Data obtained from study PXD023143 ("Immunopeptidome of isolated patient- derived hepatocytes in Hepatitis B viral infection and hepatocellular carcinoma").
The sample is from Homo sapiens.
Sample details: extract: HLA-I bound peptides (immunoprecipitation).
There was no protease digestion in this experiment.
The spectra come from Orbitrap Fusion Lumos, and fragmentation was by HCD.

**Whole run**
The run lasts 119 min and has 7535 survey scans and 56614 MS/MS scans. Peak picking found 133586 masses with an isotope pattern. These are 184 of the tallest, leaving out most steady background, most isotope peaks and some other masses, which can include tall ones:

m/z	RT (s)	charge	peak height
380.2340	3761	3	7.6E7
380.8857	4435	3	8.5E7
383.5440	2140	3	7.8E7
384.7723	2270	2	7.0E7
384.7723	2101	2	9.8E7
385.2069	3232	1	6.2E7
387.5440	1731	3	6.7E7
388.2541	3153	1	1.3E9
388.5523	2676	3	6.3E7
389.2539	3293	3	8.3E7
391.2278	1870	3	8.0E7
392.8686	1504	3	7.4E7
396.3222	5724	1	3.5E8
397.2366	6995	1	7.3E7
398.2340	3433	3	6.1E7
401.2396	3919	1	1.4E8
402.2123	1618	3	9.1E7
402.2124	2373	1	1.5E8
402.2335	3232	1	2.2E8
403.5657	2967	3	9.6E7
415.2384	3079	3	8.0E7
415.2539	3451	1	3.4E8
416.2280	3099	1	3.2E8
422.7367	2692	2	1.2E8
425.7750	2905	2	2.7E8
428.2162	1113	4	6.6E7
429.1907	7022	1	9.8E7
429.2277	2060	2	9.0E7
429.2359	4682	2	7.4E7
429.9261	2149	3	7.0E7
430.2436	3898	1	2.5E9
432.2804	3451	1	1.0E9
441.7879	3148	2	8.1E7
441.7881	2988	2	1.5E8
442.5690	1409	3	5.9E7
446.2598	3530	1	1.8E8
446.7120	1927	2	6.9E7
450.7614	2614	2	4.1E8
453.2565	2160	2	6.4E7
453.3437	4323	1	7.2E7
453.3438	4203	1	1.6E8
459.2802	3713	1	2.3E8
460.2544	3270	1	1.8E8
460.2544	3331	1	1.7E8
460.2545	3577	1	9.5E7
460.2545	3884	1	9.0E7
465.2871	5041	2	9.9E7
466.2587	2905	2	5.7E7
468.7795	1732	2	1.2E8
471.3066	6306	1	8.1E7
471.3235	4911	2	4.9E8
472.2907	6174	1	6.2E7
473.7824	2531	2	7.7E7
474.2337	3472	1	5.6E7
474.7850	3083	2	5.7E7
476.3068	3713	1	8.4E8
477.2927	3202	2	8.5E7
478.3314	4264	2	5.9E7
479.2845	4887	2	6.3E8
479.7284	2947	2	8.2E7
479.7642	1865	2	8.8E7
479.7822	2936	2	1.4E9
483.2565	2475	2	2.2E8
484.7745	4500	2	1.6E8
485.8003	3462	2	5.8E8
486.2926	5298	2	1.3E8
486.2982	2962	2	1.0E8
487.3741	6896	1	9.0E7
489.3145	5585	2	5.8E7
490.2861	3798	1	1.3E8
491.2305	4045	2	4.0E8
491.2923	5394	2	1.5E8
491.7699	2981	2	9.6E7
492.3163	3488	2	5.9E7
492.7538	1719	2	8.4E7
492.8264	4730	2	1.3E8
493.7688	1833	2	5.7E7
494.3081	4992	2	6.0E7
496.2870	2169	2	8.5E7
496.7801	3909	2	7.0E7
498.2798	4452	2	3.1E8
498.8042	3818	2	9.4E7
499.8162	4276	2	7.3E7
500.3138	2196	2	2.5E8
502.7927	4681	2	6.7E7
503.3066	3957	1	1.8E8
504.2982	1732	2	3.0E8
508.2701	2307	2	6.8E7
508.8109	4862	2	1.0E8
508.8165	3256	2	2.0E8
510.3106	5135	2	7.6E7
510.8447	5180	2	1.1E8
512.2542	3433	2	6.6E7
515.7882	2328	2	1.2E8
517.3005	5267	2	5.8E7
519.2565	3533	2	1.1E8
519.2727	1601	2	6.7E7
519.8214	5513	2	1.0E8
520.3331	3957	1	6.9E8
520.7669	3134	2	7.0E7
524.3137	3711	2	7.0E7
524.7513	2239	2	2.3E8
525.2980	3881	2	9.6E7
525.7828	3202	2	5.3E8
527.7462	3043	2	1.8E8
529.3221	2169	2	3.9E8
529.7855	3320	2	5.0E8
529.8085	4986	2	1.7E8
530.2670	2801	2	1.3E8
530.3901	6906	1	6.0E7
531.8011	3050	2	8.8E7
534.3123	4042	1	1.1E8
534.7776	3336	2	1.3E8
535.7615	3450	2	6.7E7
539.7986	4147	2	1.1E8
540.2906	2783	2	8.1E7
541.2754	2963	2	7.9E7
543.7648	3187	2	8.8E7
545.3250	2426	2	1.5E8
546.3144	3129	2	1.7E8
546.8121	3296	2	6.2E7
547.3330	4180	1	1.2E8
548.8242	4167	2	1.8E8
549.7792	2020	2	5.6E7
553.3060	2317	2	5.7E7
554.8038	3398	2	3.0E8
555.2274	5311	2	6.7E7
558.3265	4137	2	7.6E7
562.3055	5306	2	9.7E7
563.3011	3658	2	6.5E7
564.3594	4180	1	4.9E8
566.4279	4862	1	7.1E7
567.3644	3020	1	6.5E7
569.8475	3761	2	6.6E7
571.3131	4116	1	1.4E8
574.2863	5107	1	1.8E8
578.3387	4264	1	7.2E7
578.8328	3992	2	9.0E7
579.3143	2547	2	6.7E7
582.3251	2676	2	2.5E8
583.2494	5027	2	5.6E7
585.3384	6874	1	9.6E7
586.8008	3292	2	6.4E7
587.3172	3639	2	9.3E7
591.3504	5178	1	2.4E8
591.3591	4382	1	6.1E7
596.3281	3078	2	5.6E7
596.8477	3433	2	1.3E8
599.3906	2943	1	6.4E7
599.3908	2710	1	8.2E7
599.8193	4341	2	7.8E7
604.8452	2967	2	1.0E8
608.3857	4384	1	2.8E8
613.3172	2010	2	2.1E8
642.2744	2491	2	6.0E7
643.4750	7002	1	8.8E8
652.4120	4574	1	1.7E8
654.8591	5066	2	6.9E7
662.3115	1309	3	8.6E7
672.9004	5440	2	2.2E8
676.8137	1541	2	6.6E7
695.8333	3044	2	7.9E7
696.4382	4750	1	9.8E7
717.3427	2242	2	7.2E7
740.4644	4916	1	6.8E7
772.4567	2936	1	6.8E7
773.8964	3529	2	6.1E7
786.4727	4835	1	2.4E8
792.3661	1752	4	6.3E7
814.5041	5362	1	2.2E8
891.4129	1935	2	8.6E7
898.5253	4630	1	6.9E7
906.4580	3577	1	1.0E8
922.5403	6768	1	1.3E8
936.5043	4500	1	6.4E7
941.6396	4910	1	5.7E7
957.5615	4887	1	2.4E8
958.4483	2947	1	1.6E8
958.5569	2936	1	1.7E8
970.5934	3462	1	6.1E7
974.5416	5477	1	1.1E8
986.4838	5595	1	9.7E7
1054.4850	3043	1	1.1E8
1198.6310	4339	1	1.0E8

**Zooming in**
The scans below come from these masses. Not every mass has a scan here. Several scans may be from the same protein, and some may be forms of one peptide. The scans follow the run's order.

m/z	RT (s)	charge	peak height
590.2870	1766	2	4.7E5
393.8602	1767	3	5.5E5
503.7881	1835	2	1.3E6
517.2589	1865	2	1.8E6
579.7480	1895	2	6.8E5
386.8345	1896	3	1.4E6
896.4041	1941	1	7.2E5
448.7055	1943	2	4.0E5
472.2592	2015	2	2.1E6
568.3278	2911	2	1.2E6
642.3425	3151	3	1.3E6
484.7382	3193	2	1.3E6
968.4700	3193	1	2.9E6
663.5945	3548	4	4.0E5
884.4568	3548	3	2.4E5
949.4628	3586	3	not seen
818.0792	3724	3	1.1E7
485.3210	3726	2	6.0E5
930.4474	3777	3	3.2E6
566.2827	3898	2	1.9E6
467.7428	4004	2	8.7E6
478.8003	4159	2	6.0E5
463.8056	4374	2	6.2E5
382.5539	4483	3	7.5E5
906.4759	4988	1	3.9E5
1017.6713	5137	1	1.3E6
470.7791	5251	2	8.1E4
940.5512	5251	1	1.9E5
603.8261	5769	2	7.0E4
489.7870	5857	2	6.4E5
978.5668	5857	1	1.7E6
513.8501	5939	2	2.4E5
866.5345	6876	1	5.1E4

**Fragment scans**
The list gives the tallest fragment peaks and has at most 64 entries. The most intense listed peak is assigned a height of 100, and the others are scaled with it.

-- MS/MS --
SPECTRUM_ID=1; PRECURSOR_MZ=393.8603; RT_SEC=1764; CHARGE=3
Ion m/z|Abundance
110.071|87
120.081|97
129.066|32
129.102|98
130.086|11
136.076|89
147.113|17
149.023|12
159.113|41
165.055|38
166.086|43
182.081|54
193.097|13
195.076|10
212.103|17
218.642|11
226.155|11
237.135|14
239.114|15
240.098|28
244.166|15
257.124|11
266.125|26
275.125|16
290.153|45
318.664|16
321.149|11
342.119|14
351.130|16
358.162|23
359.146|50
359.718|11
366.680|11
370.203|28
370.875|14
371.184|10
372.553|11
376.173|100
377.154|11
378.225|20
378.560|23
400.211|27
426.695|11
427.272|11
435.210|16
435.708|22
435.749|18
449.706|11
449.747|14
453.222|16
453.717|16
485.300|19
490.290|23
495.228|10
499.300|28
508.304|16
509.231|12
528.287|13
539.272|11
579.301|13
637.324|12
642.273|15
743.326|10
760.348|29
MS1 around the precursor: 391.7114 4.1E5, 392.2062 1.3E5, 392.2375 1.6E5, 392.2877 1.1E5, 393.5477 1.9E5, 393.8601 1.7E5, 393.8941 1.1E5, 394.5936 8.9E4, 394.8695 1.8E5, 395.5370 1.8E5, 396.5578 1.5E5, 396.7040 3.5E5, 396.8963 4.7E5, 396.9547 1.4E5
Peptide call: QQQQQHHVF (highly likely, 90%)
Protein: Protein transport protein Sec31A (SEC31A, O94979)
Peaks accounted for:
110.071 imm H
120.081 imm F
166.086 y1+
239.114 b2-H2O+
240.098 b2-NH3+
257.124 b2+
449.706 b7-NH3++
453.717 y7-NH3++
495.228 b4-H2O+
539.272 y4+
760.348 b6-H2O+

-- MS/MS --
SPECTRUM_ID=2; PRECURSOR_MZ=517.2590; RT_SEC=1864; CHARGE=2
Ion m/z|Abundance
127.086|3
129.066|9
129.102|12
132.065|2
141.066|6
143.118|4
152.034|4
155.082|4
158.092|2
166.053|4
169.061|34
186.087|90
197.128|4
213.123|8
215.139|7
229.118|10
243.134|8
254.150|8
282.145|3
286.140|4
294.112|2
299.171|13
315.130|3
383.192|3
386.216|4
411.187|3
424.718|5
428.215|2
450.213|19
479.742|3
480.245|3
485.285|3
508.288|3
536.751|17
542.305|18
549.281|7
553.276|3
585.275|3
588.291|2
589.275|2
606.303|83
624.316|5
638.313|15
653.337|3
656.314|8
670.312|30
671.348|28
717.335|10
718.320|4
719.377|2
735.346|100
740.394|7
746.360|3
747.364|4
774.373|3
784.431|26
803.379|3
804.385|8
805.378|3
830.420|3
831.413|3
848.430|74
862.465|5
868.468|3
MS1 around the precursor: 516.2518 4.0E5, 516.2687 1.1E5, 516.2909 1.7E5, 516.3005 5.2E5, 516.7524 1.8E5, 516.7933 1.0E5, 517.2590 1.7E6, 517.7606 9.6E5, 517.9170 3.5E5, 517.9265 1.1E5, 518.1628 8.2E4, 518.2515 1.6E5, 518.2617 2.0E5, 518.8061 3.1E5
Peptide call: GQIEGVRQM[Oxidation] (almost certain, 99%)
Protein: PH-interacting protein (PHIP, Q8WWQ0)
Peaks accounted for:
158.092 a2+
166.053 y1+
169.061 b2-NH3+
186.087 b2+
215.139 int. IE-CO
243.134 int. IE
282.145 b3-NH3+
286.140 int. EGV
294.112 y2+
299.171 b3+
386.216 y3-CH4SO+
411.187 b4-NH3+
424.718 y7++
428.215 b4+
450.213 y3+
479.742 y8-H2O++
480.245 y8-H2O++ M+1
485.285 y4-CH4SO+
542.305 y5-CH4SO+
549.281 y4+
589.275 y5-NH3+
606.303 y5+
671.348 y6-CH4SO+
717.335 y6-H2O+
718.320 y6-NH3+
735.346 y6+
784.431 y7-CH4SO+
830.420 y7-H2O+
848.430 y7+
868.468 b8+

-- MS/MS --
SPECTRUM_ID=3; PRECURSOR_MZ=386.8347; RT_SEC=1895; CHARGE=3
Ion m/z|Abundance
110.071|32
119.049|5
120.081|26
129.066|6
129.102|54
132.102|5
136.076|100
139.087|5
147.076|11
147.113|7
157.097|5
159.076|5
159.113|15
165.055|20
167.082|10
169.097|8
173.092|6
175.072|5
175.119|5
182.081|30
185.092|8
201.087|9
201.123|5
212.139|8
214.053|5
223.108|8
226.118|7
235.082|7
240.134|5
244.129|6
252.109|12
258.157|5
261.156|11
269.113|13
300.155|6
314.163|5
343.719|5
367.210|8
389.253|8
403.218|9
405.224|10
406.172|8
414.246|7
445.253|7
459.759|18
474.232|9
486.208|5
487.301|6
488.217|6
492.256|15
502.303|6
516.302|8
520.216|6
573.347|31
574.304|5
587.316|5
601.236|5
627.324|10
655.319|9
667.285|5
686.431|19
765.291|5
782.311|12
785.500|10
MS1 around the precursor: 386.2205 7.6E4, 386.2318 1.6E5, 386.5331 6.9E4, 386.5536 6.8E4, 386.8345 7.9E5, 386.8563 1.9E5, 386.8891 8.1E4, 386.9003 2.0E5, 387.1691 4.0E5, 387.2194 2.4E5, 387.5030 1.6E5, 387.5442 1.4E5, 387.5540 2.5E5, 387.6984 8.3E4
Peptide call: TM[Oxidation]KDFNHSY (almost certain, 99%)
Protein: Transmembrane protein 50A (TMEM50A, O95807)
Peaks accounted for:
110.071 imm H
120.081 imm F
136.076 imm Y
182.081 y1+
185.092 b2-CH4SO+
269.113 y2+
406.172 y3+
486.208 int. FNHS
520.216 y4+
667.285 y5+
765.291 y6-NH3+
782.311 y6+
Likely also present: RTFSYIKNK (3+, m/z 386.22): y1+ 147.113, b2+ 258.157, y2+ 261.156, y3+ 389.253, b3+ 405.224, b4+ 492.256, b5+ 655.319

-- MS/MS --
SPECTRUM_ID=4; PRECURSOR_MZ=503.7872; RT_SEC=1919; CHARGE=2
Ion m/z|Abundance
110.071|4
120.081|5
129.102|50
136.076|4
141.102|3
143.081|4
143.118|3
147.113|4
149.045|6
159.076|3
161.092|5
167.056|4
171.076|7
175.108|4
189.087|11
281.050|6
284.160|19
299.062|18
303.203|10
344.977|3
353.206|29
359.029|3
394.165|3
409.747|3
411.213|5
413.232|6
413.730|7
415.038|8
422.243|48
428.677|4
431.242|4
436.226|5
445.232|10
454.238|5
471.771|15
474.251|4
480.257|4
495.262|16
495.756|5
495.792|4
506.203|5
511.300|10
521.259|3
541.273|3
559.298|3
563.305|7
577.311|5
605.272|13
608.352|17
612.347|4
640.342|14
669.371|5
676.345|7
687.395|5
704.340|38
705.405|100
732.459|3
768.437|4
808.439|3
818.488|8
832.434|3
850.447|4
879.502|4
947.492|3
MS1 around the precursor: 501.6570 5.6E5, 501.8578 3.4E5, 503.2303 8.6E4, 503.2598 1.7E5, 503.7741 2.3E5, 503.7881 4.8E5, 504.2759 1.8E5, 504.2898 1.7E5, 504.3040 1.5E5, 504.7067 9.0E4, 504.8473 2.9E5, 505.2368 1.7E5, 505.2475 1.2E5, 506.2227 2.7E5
Peptide call: STIPPHVQK (almost certain, 99%)
Protein: TGF-beta receptor type-2 (TGFBR2, P37173)
Peaks accounted for:
110.071 imm H
129.102 y1-H2O+
147.113 y1+
161.092 a2+
171.076 b2-H2O+
189.087 b2+
284.160 b3-H2O+
353.206 y6++
409.747 y7++
431.242 int. PPHV
511.300 y4+
559.298 int. PPHVQ
608.352 y5+
705.405 y6+
818.488 y7+

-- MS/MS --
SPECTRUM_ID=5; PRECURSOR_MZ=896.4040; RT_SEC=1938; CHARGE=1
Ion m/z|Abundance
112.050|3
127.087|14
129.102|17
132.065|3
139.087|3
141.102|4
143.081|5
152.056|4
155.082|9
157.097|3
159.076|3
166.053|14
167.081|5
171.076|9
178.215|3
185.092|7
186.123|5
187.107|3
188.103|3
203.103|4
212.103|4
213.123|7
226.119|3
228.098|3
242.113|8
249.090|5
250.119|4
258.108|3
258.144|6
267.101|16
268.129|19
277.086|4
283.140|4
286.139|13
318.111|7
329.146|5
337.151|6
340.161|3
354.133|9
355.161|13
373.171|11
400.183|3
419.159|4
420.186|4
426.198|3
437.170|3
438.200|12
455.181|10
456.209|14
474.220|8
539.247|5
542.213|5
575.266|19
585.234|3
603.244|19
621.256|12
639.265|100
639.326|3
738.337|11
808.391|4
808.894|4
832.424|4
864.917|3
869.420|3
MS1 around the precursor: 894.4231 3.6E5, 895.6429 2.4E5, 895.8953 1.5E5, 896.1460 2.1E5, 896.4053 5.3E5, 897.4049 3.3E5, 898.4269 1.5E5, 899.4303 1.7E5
Peptide call: SAVPSTSTM[Oxidation] (almost certain, 99%)
Protein: Stimulator of interferon genes protein (STING1, Q86WV6)
Peaks accounted for:
159.076 b2+
166.053 y1+
203.103 y2-CH4SO+
249.090 y2-H2O+
258.144 b3+
267.101 y2+
268.129 int. PST-H2O
286.139 int. PST
354.133 y3+
373.171 int. PSTS
437.170 y4-H2O+
455.181 y4+
474.220 int. PSTST
542.213 y5+
575.266 y6-CH4SO+
621.256 y6-H2O+
639.265 y6+
738.337 y7+

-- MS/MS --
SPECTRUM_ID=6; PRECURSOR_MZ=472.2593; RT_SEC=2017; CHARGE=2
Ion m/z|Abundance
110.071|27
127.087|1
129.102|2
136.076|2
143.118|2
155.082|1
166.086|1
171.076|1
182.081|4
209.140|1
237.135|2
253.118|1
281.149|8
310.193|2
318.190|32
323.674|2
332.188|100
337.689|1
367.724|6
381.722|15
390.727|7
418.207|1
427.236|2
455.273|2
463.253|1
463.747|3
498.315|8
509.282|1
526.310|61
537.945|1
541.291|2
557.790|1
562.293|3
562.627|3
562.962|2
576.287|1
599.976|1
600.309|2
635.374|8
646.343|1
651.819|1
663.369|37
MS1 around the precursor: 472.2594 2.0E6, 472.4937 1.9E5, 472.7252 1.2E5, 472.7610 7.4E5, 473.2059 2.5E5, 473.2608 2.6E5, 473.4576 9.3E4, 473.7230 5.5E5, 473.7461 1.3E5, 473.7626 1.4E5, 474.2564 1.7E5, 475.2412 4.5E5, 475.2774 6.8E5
Peptide call: RLAGGAHVY (almost certain, 99%)
Protein: Adhesion G protein-coupled receptor A3 (ADGRA3, Q8IWK6)
Peaks accounted for:
110.071 imm H
136.076 imm Y
182.081 y1+
209.140 int. HV-CO
237.135 int. HV
281.149 y2+
323.674 b7-NH3++
332.188 b7++
381.722 b8++
418.207 y3+
455.273 b5+
463.253 precursor-H2O++
463.747 precursor-NH3++
498.315 a6+
509.282 b6-NH3+
526.310 b6+
635.374 a7+
646.343 b7-NH3+
663.369 b7+

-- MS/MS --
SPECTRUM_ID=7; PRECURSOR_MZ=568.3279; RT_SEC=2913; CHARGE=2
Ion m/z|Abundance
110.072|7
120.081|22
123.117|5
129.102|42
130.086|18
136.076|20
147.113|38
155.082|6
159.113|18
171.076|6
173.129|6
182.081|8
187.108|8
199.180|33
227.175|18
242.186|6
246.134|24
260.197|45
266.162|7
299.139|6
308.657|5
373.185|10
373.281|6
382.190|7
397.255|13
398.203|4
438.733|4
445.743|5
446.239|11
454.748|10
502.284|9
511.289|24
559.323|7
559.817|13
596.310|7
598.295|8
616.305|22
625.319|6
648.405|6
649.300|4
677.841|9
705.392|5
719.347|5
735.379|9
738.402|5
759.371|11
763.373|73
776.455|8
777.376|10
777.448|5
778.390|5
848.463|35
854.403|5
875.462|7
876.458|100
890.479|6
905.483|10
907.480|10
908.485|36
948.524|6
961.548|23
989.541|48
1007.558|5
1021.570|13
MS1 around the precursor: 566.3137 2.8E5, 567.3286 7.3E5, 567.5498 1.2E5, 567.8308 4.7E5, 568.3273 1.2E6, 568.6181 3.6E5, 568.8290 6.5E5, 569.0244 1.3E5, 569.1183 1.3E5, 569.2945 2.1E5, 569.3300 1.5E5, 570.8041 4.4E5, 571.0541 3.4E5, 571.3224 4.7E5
Peptide call: RTEQTFILK (almost certain, 98%)
Protein: Ribosomal protein S6 kinase delta-1 (RPS6KC1, Q96S38)
Peaks accounted for:
120.081 imm F
129.102 y1-H2O+
130.086 y1-NH3+
147.113 y1+
199.180 int. IL-CO
227.175 int. IL
242.186 y2-H2O+
260.197 y2+
308.657 b5++
373.185 b6-H2O++
373.281 y3+
382.190 b6++
438.733 b7++
559.323 precursor-H2O++
559.817 precursor-NH3++
598.295 b5-H2O+
616.305 b5+
735.379 a6+
763.373 b6+
848.463 a7+
876.458 b7+
961.548 a8+
989.541 b8+

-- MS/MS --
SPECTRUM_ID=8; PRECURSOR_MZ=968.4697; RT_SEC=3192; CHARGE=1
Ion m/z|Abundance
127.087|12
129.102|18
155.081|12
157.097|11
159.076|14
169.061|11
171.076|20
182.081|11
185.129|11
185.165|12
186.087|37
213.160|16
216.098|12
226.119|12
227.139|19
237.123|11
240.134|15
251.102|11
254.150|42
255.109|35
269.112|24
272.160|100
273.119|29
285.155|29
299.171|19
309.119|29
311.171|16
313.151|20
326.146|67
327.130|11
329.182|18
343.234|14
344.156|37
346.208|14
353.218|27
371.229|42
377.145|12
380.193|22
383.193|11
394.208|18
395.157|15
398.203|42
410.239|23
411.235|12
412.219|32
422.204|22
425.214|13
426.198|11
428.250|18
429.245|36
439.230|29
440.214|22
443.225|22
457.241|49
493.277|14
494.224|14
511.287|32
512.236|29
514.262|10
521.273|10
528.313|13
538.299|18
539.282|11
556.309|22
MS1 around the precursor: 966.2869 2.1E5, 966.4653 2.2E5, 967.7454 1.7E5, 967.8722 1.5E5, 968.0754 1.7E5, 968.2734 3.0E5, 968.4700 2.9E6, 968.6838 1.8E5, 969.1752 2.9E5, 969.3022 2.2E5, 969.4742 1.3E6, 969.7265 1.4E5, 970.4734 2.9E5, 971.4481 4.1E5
Peptide call: GQSALVGSSY (almost certain, 99%)
Protein: Glucose-6-phosphate exchanger SLC37A4 (SLC37A4, O43826)
Peaks accounted for:
182.081 y1+
186.087 b2+
251.102 y2-H2O+
254.150 int. SAL-H2O
269.112 y2+
272.160 int. SAL
273.119 b3+
344.156 b4+
371.229 int. SALV
395.157 y4-H2O+
429.245 a5+
439.230 b5-H2O+
440.214 b5-NH3+
457.241 b5+
494.224 y5-H2O+
512.236 y5+
528.313 a6+
538.299 b6-H2O+
539.282 b6-NH3+
556.309 b6+

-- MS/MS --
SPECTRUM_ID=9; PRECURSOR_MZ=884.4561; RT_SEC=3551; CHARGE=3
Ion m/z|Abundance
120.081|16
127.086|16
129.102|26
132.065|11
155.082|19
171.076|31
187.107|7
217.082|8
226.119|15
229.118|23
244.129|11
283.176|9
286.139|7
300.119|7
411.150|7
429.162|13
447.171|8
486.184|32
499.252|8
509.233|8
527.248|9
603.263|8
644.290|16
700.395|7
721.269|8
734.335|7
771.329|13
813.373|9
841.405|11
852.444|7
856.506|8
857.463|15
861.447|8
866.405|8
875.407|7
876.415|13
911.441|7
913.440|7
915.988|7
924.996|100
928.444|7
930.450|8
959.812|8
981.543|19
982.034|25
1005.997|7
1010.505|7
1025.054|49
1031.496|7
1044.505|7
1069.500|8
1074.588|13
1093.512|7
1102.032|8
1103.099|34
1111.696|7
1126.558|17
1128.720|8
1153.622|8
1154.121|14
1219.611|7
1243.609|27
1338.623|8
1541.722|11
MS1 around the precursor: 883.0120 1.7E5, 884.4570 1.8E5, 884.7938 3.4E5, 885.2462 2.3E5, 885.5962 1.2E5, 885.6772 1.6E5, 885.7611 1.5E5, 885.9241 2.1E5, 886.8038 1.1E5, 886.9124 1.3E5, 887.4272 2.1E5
Peptide call: [Acetyl]-STDTGVSLPSYEEDQGSKLIRKAK (highly likely, 90%)
Protein: HIG1 domain family member 1A, mitochondrial (HIGD1A, Q9Y241)
Peaks accounted for:
129.102 y1-H2O+
226.119 int. GVS-H2O
244.129 int. GVS
429.162 b4-H2O+
447.171 b4+
486.184 b5-H2O+
603.263 b6+
721.269 int. PSYEED
915.988 y16-H2O++
924.996 y16++
981.543 y17++
1025.054 y18++
1074.588 y19++
1103.099 y20++
1111.696 y10-NH3+
1128.720 y10+
1153.622 y21++
1154.121 y21++ M+1

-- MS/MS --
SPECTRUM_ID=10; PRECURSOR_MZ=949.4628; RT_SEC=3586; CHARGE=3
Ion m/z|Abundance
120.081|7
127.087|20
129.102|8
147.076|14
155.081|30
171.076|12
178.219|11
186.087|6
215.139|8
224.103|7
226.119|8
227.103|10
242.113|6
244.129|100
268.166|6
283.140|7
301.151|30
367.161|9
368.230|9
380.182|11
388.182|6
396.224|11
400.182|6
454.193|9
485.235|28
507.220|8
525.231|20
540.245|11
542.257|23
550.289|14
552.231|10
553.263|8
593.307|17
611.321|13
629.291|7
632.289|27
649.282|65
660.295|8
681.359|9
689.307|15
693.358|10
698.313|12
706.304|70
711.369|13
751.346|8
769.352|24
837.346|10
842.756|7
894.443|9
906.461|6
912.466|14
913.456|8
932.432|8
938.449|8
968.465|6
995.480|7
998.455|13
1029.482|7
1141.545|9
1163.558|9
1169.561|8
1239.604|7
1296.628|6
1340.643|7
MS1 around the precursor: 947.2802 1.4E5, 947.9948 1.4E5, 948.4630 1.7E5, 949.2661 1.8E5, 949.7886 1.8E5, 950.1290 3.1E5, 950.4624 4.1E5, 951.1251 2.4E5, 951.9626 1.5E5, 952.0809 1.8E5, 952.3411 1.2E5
Peptide call: no reliable match

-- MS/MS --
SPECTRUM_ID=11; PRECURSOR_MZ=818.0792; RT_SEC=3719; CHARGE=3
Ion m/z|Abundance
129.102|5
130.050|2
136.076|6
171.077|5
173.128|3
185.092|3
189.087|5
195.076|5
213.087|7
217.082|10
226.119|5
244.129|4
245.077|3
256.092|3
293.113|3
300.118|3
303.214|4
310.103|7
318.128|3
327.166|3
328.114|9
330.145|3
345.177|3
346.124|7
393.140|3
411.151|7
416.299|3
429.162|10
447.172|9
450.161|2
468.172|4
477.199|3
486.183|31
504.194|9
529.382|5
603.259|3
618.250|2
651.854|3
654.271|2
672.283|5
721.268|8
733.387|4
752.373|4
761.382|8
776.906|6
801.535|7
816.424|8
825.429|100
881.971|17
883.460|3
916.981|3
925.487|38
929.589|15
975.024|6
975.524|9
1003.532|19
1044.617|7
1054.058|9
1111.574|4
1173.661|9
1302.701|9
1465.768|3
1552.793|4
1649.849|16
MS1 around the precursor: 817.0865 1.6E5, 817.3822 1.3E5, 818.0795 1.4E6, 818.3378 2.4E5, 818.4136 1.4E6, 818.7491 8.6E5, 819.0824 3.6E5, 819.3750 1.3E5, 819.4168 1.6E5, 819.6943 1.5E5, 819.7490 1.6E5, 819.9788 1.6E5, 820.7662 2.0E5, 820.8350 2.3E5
Relative to scan 9, this peptide measures about 199.13 Da lighter. The peaks in common include that scan's b4+ and b6+. Moved by the same mass, divided by the ion's charge: scan 9's y10+ to 929.589 (y8+ here), y16++ to 825.429 (y14++ here), y17++ to 881.971 (y15++ here), y18++ to 925.487 (y16++ here), y19++ to 975.024 (y17++ here).
Peptide call: [Acetyl]-STDTGVSLPSYEEDQGSKLIRK (almost certain, 99%)
Protein: HIG1 domain family member 1A, mitochondrial (HIGD1A, Q9Y241)
Peaks accounted for:
129.102 y1-H2O+
130.050 b1+
136.076 imm Y
185.092 int. PS
189.087 int. TD-CO
213.087 b2-H2O+
217.082 int. TD
226.119 int. GVS-H2O
244.129 int. GVS
245.077 int. ED
293.113 int. YE
303.214 y2+
318.128 a3+
328.114 b3-H2O+
345.177 int. TGVS
346.124 b3+
416.299 y3+
429.162 b4-H2O+
447.172 b4+
477.199 int. PSYE
486.183 b5-H2O+
504.194 b5+
529.382 y4+
603.259 b6+
651.854 y11++
672.283 b7-H2O+
721.268 int. PSYEED
733.387 y12++
776.906 y13++
801.535 y7+
816.424 y14-H2O++
825.429 y14++
881.971 y15++
916.981 y16-NH3++
925.487 y16++
929.589 y8+
975.024 y17++
975.524 y17++ M+1
1003.532 y18++
1044.617 y9+
1054.058 y19++
1111.574 y20++
1173.661 y10+
1302.701 y11+
1465.768 y12+
1552.793 y13+
1649.849 y14+

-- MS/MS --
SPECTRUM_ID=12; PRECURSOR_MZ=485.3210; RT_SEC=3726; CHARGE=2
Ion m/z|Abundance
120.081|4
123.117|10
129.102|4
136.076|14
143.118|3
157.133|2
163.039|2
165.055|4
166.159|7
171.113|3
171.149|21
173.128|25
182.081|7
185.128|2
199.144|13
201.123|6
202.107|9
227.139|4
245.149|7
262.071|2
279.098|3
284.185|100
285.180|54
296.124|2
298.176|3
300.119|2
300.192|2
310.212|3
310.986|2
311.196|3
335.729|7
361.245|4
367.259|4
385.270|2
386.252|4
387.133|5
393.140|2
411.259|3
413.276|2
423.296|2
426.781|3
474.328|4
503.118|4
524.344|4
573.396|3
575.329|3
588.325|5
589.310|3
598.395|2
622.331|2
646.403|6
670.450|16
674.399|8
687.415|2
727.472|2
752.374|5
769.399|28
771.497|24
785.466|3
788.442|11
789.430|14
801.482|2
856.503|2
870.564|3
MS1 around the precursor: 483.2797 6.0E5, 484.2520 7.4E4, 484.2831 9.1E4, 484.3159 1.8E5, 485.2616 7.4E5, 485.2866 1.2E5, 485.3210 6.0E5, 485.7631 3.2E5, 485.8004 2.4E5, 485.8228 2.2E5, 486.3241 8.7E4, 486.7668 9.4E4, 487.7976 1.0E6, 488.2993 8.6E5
Peptide call: VVTPVILTK (almost certain, 99%)
Protein: Adhesion G protein-coupled receptor A3 (ADGRA3, Q8IWK6)
Peaks accounted for:
129.102 y1-H2O+
171.149 a2+
199.144 b2+
298.176 int. VTP
300.192 b3+
310.212 int. PVI
335.729 y6++
361.245 y3+
386.252 y7++
411.259 int. TPVI
423.296 int. PVIL
426.781 y8-H2O++
474.328 y4+
524.344 int. PVILT
573.396 y5+
670.450 y6+
771.497 y7+
870.564 y8+
Likely also present: SIFRAVNY (2+, m/z 485.26): y1+ 182.081, b2+ 201.123, y2+ 296.124, b5+ 575.329, y5+ 622.331, b6+ 674.399, y6+ 769.399, b7+ 788.442

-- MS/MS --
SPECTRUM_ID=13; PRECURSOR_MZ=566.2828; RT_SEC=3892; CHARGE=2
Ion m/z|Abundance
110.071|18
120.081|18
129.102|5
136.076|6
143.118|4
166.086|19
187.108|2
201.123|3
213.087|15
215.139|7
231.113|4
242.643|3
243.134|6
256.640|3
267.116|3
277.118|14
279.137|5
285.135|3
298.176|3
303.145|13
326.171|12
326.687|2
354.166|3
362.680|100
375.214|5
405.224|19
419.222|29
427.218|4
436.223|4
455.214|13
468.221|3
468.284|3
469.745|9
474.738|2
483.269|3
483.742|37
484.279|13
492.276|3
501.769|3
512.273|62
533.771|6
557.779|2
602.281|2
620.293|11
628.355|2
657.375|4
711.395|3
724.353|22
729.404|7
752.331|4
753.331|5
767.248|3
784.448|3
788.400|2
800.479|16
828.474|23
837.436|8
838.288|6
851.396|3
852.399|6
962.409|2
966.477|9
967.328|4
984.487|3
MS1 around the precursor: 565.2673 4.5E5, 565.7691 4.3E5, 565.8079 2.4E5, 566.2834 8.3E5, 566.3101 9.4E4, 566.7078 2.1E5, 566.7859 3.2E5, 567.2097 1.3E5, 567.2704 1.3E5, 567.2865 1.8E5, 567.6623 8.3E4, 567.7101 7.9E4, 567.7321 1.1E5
Peptide call: RAFHPDLEF (almost certain, 99%)
Protein: Acyl-CoA 6-desaturase (FADS2, O95864)
Peaks accounted for:
110.071 imm H
120.081 imm F
166.086 y1+
213.087 int. PD
215.139 int. LE-CO
243.134 int. LE
256.640 b4++
277.118 y2-H2O+
285.135 int. FH
326.171 int. PDL
354.166 b6-NH3++
362.680 b6++
375.214 b3+
419.222 b7++
455.214 int. PDLE
474.738 b8-H2O++
483.742 b8++
484.279 a4+
512.273 b4+
602.281 y5-H2O+
620.293 y5+
724.353 b6+
837.436 b7+
966.477 b8+

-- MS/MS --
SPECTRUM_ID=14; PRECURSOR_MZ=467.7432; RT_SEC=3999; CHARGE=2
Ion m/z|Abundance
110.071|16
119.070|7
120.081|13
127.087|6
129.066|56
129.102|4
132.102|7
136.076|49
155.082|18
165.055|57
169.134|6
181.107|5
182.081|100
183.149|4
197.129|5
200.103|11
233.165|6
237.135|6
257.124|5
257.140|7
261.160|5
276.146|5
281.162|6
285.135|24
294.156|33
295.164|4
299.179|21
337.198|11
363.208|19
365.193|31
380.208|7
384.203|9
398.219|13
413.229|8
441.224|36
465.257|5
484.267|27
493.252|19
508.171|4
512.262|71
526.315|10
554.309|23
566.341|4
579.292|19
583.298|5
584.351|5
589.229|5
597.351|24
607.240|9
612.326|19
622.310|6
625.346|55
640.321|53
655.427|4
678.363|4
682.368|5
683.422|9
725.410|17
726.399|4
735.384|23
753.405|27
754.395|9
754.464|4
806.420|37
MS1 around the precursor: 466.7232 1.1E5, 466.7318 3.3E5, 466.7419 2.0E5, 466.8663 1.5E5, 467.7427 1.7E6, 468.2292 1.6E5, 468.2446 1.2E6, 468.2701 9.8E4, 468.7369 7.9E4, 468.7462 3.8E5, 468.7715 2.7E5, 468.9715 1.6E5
Peptide call: GAAGVHFIY (almost certain, 99%)
Protein: Heterogeneous nuclear ribonucleoprotein F (HNRNPF, P52597)
Peaks accounted for:
110.071 imm H
120.081 imm F
129.066 b2+
136.076 imm Y
182.081 y1+
200.103 b3+
257.124 b4+
294.156 int. GVH
295.164 y2+
365.193 int. AGVH
384.203 int. VHF
398.219 int. HFI
441.224 int. GVHF
465.257 a6+
493.252 b6+
579.292 y4+
612.326 a7+
622.310 b7-H2O+
640.321 b7+
678.363 y5+
725.410 a8+
735.384 y6+
753.405 b8+
806.420 y7+

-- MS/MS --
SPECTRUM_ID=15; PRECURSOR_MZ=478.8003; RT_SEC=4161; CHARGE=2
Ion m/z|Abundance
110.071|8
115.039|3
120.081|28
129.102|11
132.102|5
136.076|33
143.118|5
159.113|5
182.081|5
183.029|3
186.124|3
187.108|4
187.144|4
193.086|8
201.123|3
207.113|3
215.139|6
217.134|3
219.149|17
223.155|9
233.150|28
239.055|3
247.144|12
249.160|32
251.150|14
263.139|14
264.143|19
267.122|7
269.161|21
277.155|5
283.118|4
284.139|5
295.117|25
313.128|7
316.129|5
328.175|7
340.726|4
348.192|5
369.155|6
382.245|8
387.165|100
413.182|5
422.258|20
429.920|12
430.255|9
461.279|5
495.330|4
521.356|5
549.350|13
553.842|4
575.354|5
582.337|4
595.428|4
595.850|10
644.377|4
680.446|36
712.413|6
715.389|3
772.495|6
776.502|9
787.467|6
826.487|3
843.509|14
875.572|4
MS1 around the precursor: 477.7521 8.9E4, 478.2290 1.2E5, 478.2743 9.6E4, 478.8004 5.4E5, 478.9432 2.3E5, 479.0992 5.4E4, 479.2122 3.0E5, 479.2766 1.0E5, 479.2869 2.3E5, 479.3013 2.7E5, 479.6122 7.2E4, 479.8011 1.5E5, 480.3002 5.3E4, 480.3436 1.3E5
Peptide call: LYGKIIHL (almost certain, 99%)
Protein: Chromosome transmission fidelity protein 8 homolog (CHTF8, P0CG13)
Peaks accounted for:
110.071 imm H
132.102 y1+
136.076 imm Y
249.160 a2+
251.150 y2-H2O+
269.161 y2+
277.155 b2+
340.726 y6++
382.245 y3+
422.258 y7++
495.330 y4+
575.354 b5+
680.446 y6+
826.487 y7-NH3+
843.509 y7+

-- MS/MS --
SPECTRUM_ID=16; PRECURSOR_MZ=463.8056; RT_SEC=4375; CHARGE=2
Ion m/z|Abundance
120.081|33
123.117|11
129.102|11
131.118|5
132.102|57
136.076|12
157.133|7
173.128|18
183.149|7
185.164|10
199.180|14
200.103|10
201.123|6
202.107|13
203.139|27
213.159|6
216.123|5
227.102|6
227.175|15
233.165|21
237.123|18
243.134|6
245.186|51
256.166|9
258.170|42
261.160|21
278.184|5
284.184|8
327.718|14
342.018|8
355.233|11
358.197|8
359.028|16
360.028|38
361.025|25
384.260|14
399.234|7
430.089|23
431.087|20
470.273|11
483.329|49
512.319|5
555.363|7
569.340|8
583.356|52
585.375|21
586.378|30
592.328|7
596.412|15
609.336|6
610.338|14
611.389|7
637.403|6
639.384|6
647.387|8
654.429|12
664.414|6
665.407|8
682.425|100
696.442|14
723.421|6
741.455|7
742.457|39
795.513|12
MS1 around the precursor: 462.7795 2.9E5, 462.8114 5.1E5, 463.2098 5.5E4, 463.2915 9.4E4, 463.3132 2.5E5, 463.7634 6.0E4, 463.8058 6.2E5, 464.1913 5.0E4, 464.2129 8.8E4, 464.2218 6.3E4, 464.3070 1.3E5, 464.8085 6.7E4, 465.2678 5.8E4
Peptide call: AQKAALVLL (almost certain, 98%)
Protein: Stimulator of interferon genes protein (STING1, Q86WV6)
Peaks accounted for:
132.102 y1+
200.103 b2+
227.175 y2-H2O+
245.186 y2+
256.166 int. AAL
355.233 int. AALV
384.260 int. KAAL
399.234 b4+
470.273 b5+
555.363 a6+
583.356 b6+
654.429 a7+
664.414 b7-H2O+
682.425 b7+
795.513 b8+

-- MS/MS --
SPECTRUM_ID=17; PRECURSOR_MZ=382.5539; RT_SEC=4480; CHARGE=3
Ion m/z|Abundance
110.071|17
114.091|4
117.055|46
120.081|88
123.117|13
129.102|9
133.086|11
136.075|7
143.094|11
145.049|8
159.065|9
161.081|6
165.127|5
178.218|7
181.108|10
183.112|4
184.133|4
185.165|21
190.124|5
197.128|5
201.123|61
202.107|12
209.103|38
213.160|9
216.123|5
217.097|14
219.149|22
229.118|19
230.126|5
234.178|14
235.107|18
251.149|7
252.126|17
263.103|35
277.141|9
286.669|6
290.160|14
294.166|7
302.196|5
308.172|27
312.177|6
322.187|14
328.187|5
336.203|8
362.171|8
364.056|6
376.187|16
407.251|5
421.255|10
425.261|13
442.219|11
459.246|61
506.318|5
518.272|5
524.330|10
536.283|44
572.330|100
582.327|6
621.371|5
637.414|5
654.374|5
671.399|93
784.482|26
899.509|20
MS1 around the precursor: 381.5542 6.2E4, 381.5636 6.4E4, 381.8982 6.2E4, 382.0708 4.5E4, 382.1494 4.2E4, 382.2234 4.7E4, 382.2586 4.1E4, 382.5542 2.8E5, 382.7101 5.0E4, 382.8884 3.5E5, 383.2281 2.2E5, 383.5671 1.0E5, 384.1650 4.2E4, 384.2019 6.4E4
Peptide call: VFDIVIHRF (almost certain, 99%)
Protein: Mediator of RNA polymerase II transcription subunit 23 (MED23, Q9ULK4)
Peaks accounted for:
110.071 imm H
120.081 imm F
185.165 int. IV-CO
201.123 int. DI-CO
213.160 int. IV
219.149 a2+
229.118 int. DI
230.126 y3++
235.107 int. FD-CO
251.149 int. IH
263.103 int. FD
286.669 y4++
294.166 int. HR
322.187 y2+
328.187 int. DIV
336.203 y5++
362.171 b3+
376.187 int. FDI
407.251 int. IHR
442.219 y3-NH3+
459.246 y3+
506.318 int. VIHR
572.330 y4+
654.374 y5-NH3+
671.399 y5+
784.482 y6+
899.509 y7+

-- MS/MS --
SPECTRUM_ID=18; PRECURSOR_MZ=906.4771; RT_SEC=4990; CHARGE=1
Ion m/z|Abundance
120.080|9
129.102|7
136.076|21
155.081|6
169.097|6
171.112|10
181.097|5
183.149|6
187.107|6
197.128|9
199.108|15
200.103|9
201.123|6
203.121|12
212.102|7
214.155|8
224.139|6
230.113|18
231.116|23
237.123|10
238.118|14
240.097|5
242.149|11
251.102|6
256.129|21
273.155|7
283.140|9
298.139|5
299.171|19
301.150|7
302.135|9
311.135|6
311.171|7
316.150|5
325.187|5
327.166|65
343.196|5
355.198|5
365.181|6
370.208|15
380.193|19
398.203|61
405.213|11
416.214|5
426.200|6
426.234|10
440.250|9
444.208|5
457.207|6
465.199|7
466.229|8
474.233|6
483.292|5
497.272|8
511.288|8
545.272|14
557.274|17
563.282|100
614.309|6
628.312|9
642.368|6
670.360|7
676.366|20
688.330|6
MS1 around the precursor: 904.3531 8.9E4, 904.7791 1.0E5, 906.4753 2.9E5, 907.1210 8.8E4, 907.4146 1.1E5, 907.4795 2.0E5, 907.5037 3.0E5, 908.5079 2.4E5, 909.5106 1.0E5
Peptide call: VMLPTGAAF (almost certain, 99%)
Protein: CXXC-type zinc finger protein 5 (CXXC5, Q7LFL8)
Peaks accounted for:
120.080 imm F
200.103 int. GAA
203.121 a2+
212.102 int. TGA-H2O
230.113 int. TGA
231.116 b2+
237.123 y2+
238.118 int. PTG-H2O
256.129 int. PTG
301.150 int. TGAA
327.166 int. PTGA
365.181 y4+
398.203 int. PTGAA
466.229 y5+
545.272 y6-H2O+
563.282 y6+
642.368 a7+
670.360 b7+
676.366 y7+

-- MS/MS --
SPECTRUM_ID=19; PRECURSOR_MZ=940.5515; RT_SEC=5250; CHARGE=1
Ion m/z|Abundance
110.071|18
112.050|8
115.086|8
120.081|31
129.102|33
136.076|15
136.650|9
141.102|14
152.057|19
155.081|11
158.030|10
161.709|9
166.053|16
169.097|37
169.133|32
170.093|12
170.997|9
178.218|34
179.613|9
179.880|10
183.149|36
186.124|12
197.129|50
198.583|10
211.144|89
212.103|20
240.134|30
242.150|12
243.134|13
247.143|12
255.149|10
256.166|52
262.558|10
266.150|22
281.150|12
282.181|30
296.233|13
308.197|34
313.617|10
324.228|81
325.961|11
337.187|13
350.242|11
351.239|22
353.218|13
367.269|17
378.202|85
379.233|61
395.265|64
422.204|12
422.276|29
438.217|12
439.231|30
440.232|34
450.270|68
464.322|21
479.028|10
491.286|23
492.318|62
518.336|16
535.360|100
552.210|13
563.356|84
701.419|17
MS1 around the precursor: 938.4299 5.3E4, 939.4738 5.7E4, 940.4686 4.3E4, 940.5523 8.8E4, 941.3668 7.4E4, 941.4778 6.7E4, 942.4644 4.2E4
Peptide call: APAPLLPVY (almost certain, 99%)
Protein: Glutathione hydrolase 7 (GGT7, Q9UJ14)
Peaks accounted for:
136.076 imm Y
141.102 a2+
169.097 b2+
240.134 b3+
266.150 int. PAP
281.150 y2+
282.181 int. APL
324.228 int. PLL
337.187 b4+
378.202 y3+
379.233 int. PAPL
395.265 int. APLL
422.276 a5+
450.270 b5+
491.286 y4+
492.318 int. PAPLL
535.360 a6+
563.356 b6+
701.419 y6+

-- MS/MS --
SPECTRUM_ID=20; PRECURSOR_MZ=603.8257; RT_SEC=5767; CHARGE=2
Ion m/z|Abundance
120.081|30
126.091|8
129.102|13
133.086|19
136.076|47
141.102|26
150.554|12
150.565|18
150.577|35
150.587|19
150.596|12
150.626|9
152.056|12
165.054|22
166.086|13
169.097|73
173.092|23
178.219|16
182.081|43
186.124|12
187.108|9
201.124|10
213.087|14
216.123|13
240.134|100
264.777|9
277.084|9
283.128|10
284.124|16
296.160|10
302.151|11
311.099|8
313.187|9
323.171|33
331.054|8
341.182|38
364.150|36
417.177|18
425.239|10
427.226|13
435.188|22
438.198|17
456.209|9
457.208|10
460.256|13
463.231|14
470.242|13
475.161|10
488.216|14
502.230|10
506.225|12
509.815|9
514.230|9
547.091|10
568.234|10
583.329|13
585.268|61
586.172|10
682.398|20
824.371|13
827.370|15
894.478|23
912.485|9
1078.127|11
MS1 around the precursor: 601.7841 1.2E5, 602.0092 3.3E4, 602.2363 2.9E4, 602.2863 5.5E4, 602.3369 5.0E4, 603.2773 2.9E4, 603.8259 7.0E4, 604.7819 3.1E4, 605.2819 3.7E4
Peptide call: LPMGALVETIY (highly likely, 90%)
Protein: Mediator of RNA polymerase II transcription subunit 23 (MED23, Q9ULK4)
Peaks accounted for:
136.076 imm Y
182.081 y1+
470.242 b5+
583.329 b6+
682.398 b7+
894.478 b9-H2O+
912.485 b9+

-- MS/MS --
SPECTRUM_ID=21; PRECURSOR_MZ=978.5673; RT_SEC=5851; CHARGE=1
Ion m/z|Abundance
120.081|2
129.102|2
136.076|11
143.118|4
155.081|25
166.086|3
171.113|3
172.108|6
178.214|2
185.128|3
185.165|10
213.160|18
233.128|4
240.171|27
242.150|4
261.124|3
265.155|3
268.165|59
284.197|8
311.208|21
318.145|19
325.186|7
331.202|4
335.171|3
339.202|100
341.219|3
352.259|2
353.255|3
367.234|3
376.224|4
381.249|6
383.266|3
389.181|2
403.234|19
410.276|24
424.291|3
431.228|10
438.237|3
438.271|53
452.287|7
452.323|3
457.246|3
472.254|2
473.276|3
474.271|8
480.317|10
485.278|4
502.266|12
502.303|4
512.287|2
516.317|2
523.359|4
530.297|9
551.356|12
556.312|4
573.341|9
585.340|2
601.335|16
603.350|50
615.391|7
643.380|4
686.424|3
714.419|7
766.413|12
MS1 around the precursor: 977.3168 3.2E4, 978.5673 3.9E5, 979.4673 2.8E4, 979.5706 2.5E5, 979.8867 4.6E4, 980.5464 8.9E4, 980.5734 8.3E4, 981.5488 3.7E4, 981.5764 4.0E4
Peptide call: IVYPGIAVF (almost certain, 99%)
Protein: Transmembrane protein 50A (TMEM50A, O95807)
Peaks accounted for:
120.081 imm F
136.076 imm Y
166.086 y1+
185.165 a2+
213.160 b2+
265.155 y2+
376.224 b3+
473.276 b4+
502.303 a5+
512.287 b5-H2O+
530.297 b5+
603.350 y6+
643.380 b6+
686.424 a7+
714.419 b7+
766.413 y7+

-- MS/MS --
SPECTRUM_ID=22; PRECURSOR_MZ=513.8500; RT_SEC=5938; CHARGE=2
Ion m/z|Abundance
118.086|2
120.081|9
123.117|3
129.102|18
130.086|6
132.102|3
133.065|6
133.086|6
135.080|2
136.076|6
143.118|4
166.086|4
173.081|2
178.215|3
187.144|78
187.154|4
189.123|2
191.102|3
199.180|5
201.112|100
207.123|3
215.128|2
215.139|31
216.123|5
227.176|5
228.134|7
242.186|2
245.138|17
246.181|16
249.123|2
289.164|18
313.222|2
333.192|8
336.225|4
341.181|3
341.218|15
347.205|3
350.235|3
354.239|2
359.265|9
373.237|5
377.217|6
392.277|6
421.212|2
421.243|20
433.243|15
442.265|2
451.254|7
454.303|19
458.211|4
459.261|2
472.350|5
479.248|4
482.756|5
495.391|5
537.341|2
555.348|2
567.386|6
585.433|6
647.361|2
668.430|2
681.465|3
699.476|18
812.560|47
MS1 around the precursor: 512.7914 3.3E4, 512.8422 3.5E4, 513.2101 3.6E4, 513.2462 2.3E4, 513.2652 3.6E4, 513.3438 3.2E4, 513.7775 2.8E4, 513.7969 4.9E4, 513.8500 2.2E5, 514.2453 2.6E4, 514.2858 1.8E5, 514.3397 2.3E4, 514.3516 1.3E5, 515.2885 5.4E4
Peptide call: TLINLLLKV (almost certain, 99%)
Protein: UDP-N-acetylglucosamine--dolichyl-phosphate N-acetylglucosaminephosphotransferase (DPAGT1, Q9H3H5)
Peaks accounted for:
118.086 y1+
187.144 a2+
215.139 b2+
246.181 y2+
341.218 int. LIN
359.265 y3+
442.265 b4+
454.303 int. LINL
472.350 y4+
537.341 b5-H2O+
555.348 b5+
585.433 y5+
668.430 b6+
699.476 y6+
812.560 y7+

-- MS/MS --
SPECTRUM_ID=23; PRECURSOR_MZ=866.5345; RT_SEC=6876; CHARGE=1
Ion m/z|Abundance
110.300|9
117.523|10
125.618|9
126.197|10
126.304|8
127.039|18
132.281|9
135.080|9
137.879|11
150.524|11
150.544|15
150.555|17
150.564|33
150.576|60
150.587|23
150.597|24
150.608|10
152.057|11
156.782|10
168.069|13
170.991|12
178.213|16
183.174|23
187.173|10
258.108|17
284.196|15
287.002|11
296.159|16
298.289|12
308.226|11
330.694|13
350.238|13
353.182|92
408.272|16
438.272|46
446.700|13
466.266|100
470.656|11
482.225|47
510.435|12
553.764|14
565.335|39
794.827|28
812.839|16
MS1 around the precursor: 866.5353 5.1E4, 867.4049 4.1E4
Peptide call: [Gln->pyro-Glu]-QALGLVAVL (highly likely, 85%)
Protein: Uncharacterized protein FAM241A (FAM241A, Q8N8J7)
Peaks accounted for:
284.196 y3-H2O+
296.159 b3+
353.182 b4+
438.272 a5+
466.266 b5+
565.335 b6+

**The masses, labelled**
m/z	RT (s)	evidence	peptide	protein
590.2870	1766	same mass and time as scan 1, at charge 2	QQQQQHHVF	SEC31A
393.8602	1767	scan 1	QQQQQHHVF	SEC31A
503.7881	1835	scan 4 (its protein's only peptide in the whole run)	STIPPHVQK	TGFBR2 (rests on one peptide)
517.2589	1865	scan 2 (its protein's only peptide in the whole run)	GQIEGVRQM[Oxidation]	PHIP (rests on one peptide)
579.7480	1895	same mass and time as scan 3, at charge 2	TM[Oxidation]KDFNHSY	TMEM50A
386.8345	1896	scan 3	TM[Oxidation]KDFNHSY	TMEM50A
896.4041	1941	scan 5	SAVPSTSTM[Oxidation]	STING1
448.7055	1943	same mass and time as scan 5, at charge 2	SAVPSTSTM[Oxidation]	STING1
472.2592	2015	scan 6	RLAGGAHVY	ADGRA3
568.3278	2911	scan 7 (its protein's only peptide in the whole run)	RTEQTFILK	RPS6KC1 (rests on one peptide)
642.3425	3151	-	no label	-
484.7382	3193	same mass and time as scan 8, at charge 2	GQSALVGSSY	SLC37A4
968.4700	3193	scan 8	GQSALVGSSY	SLC37A4
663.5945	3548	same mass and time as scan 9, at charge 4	[Acetyl]-STDTGVSLPSYEEDQGSKLIRKAK	HIGD1A
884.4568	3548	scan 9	[Acetyl]-STDTGVSLPSYEEDQGSKLIRKAK	HIGD1A
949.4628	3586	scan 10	no label	-
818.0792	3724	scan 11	[Acetyl]-STDTGVSLPSYEEDQGSKLIRK	HIGD1A
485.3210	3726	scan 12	VVTPVILTK	ADGRA3
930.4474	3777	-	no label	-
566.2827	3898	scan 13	RAFHPDLEF	FADS2
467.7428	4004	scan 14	GAAGVHFIY	HNRNPF
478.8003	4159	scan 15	LYGKIIHL	CHTF8
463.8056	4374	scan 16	AQKAALVLL	STING1
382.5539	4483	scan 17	VFDIVIHRF	MED23
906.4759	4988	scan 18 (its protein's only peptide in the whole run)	VMLPTGAAF	CXXC5 (rests on one peptide)
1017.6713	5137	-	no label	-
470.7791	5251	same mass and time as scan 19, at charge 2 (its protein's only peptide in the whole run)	APAPLLPVY	GGT7 (rests on one peptide)
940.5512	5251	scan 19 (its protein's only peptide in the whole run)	APAPLLPVY	GGT7 (rests on one peptide)
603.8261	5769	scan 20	LPMGALVETIY	MED23
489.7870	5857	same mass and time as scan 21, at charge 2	IVYPGIAVF	TMEM50A
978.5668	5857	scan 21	IVYPGIAVF	TMEM50A
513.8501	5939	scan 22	TLINLLLKV	DPAGT1
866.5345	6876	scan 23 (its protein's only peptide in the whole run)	[Gln->pyro-Glu]-QALGLVAVL	FAM241A (rests on one peptide)

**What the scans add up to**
- Scans 3 and 21: 2 peptides of Transmembrane protein 50A (TMEM50A, O95807). These scans cover residues 48-56 and 126-134 of its 157 residues.
- Scans 5 and 16: 2 peptides of Stimulator of interferon genes protein (STING1, Q86WV6). These scans cover residues 18-26 and 349-357 of its 379 residues.
- Scans 6 and 12: 2 peptides of Adhesion G protein-coupled receptor A3 (ADGRA3, Q8IWK6). These scans cover residues 525-533 and 665-673 of its 1321 residues.
- Scans 9 and 11: 2 peptides of HIG1 domain family member 1A, mitochondrial (HIGD1A, Q9Y241). These scans cover residues 2-25 of its 93 residues.
- Scans 17 and 20: 2 peptides of Mediator of RNA polymerase II transcription subunit 23 (MED23, Q9ULK4). These scans cover residues 490-500 and 966-974 of its 1368 residues.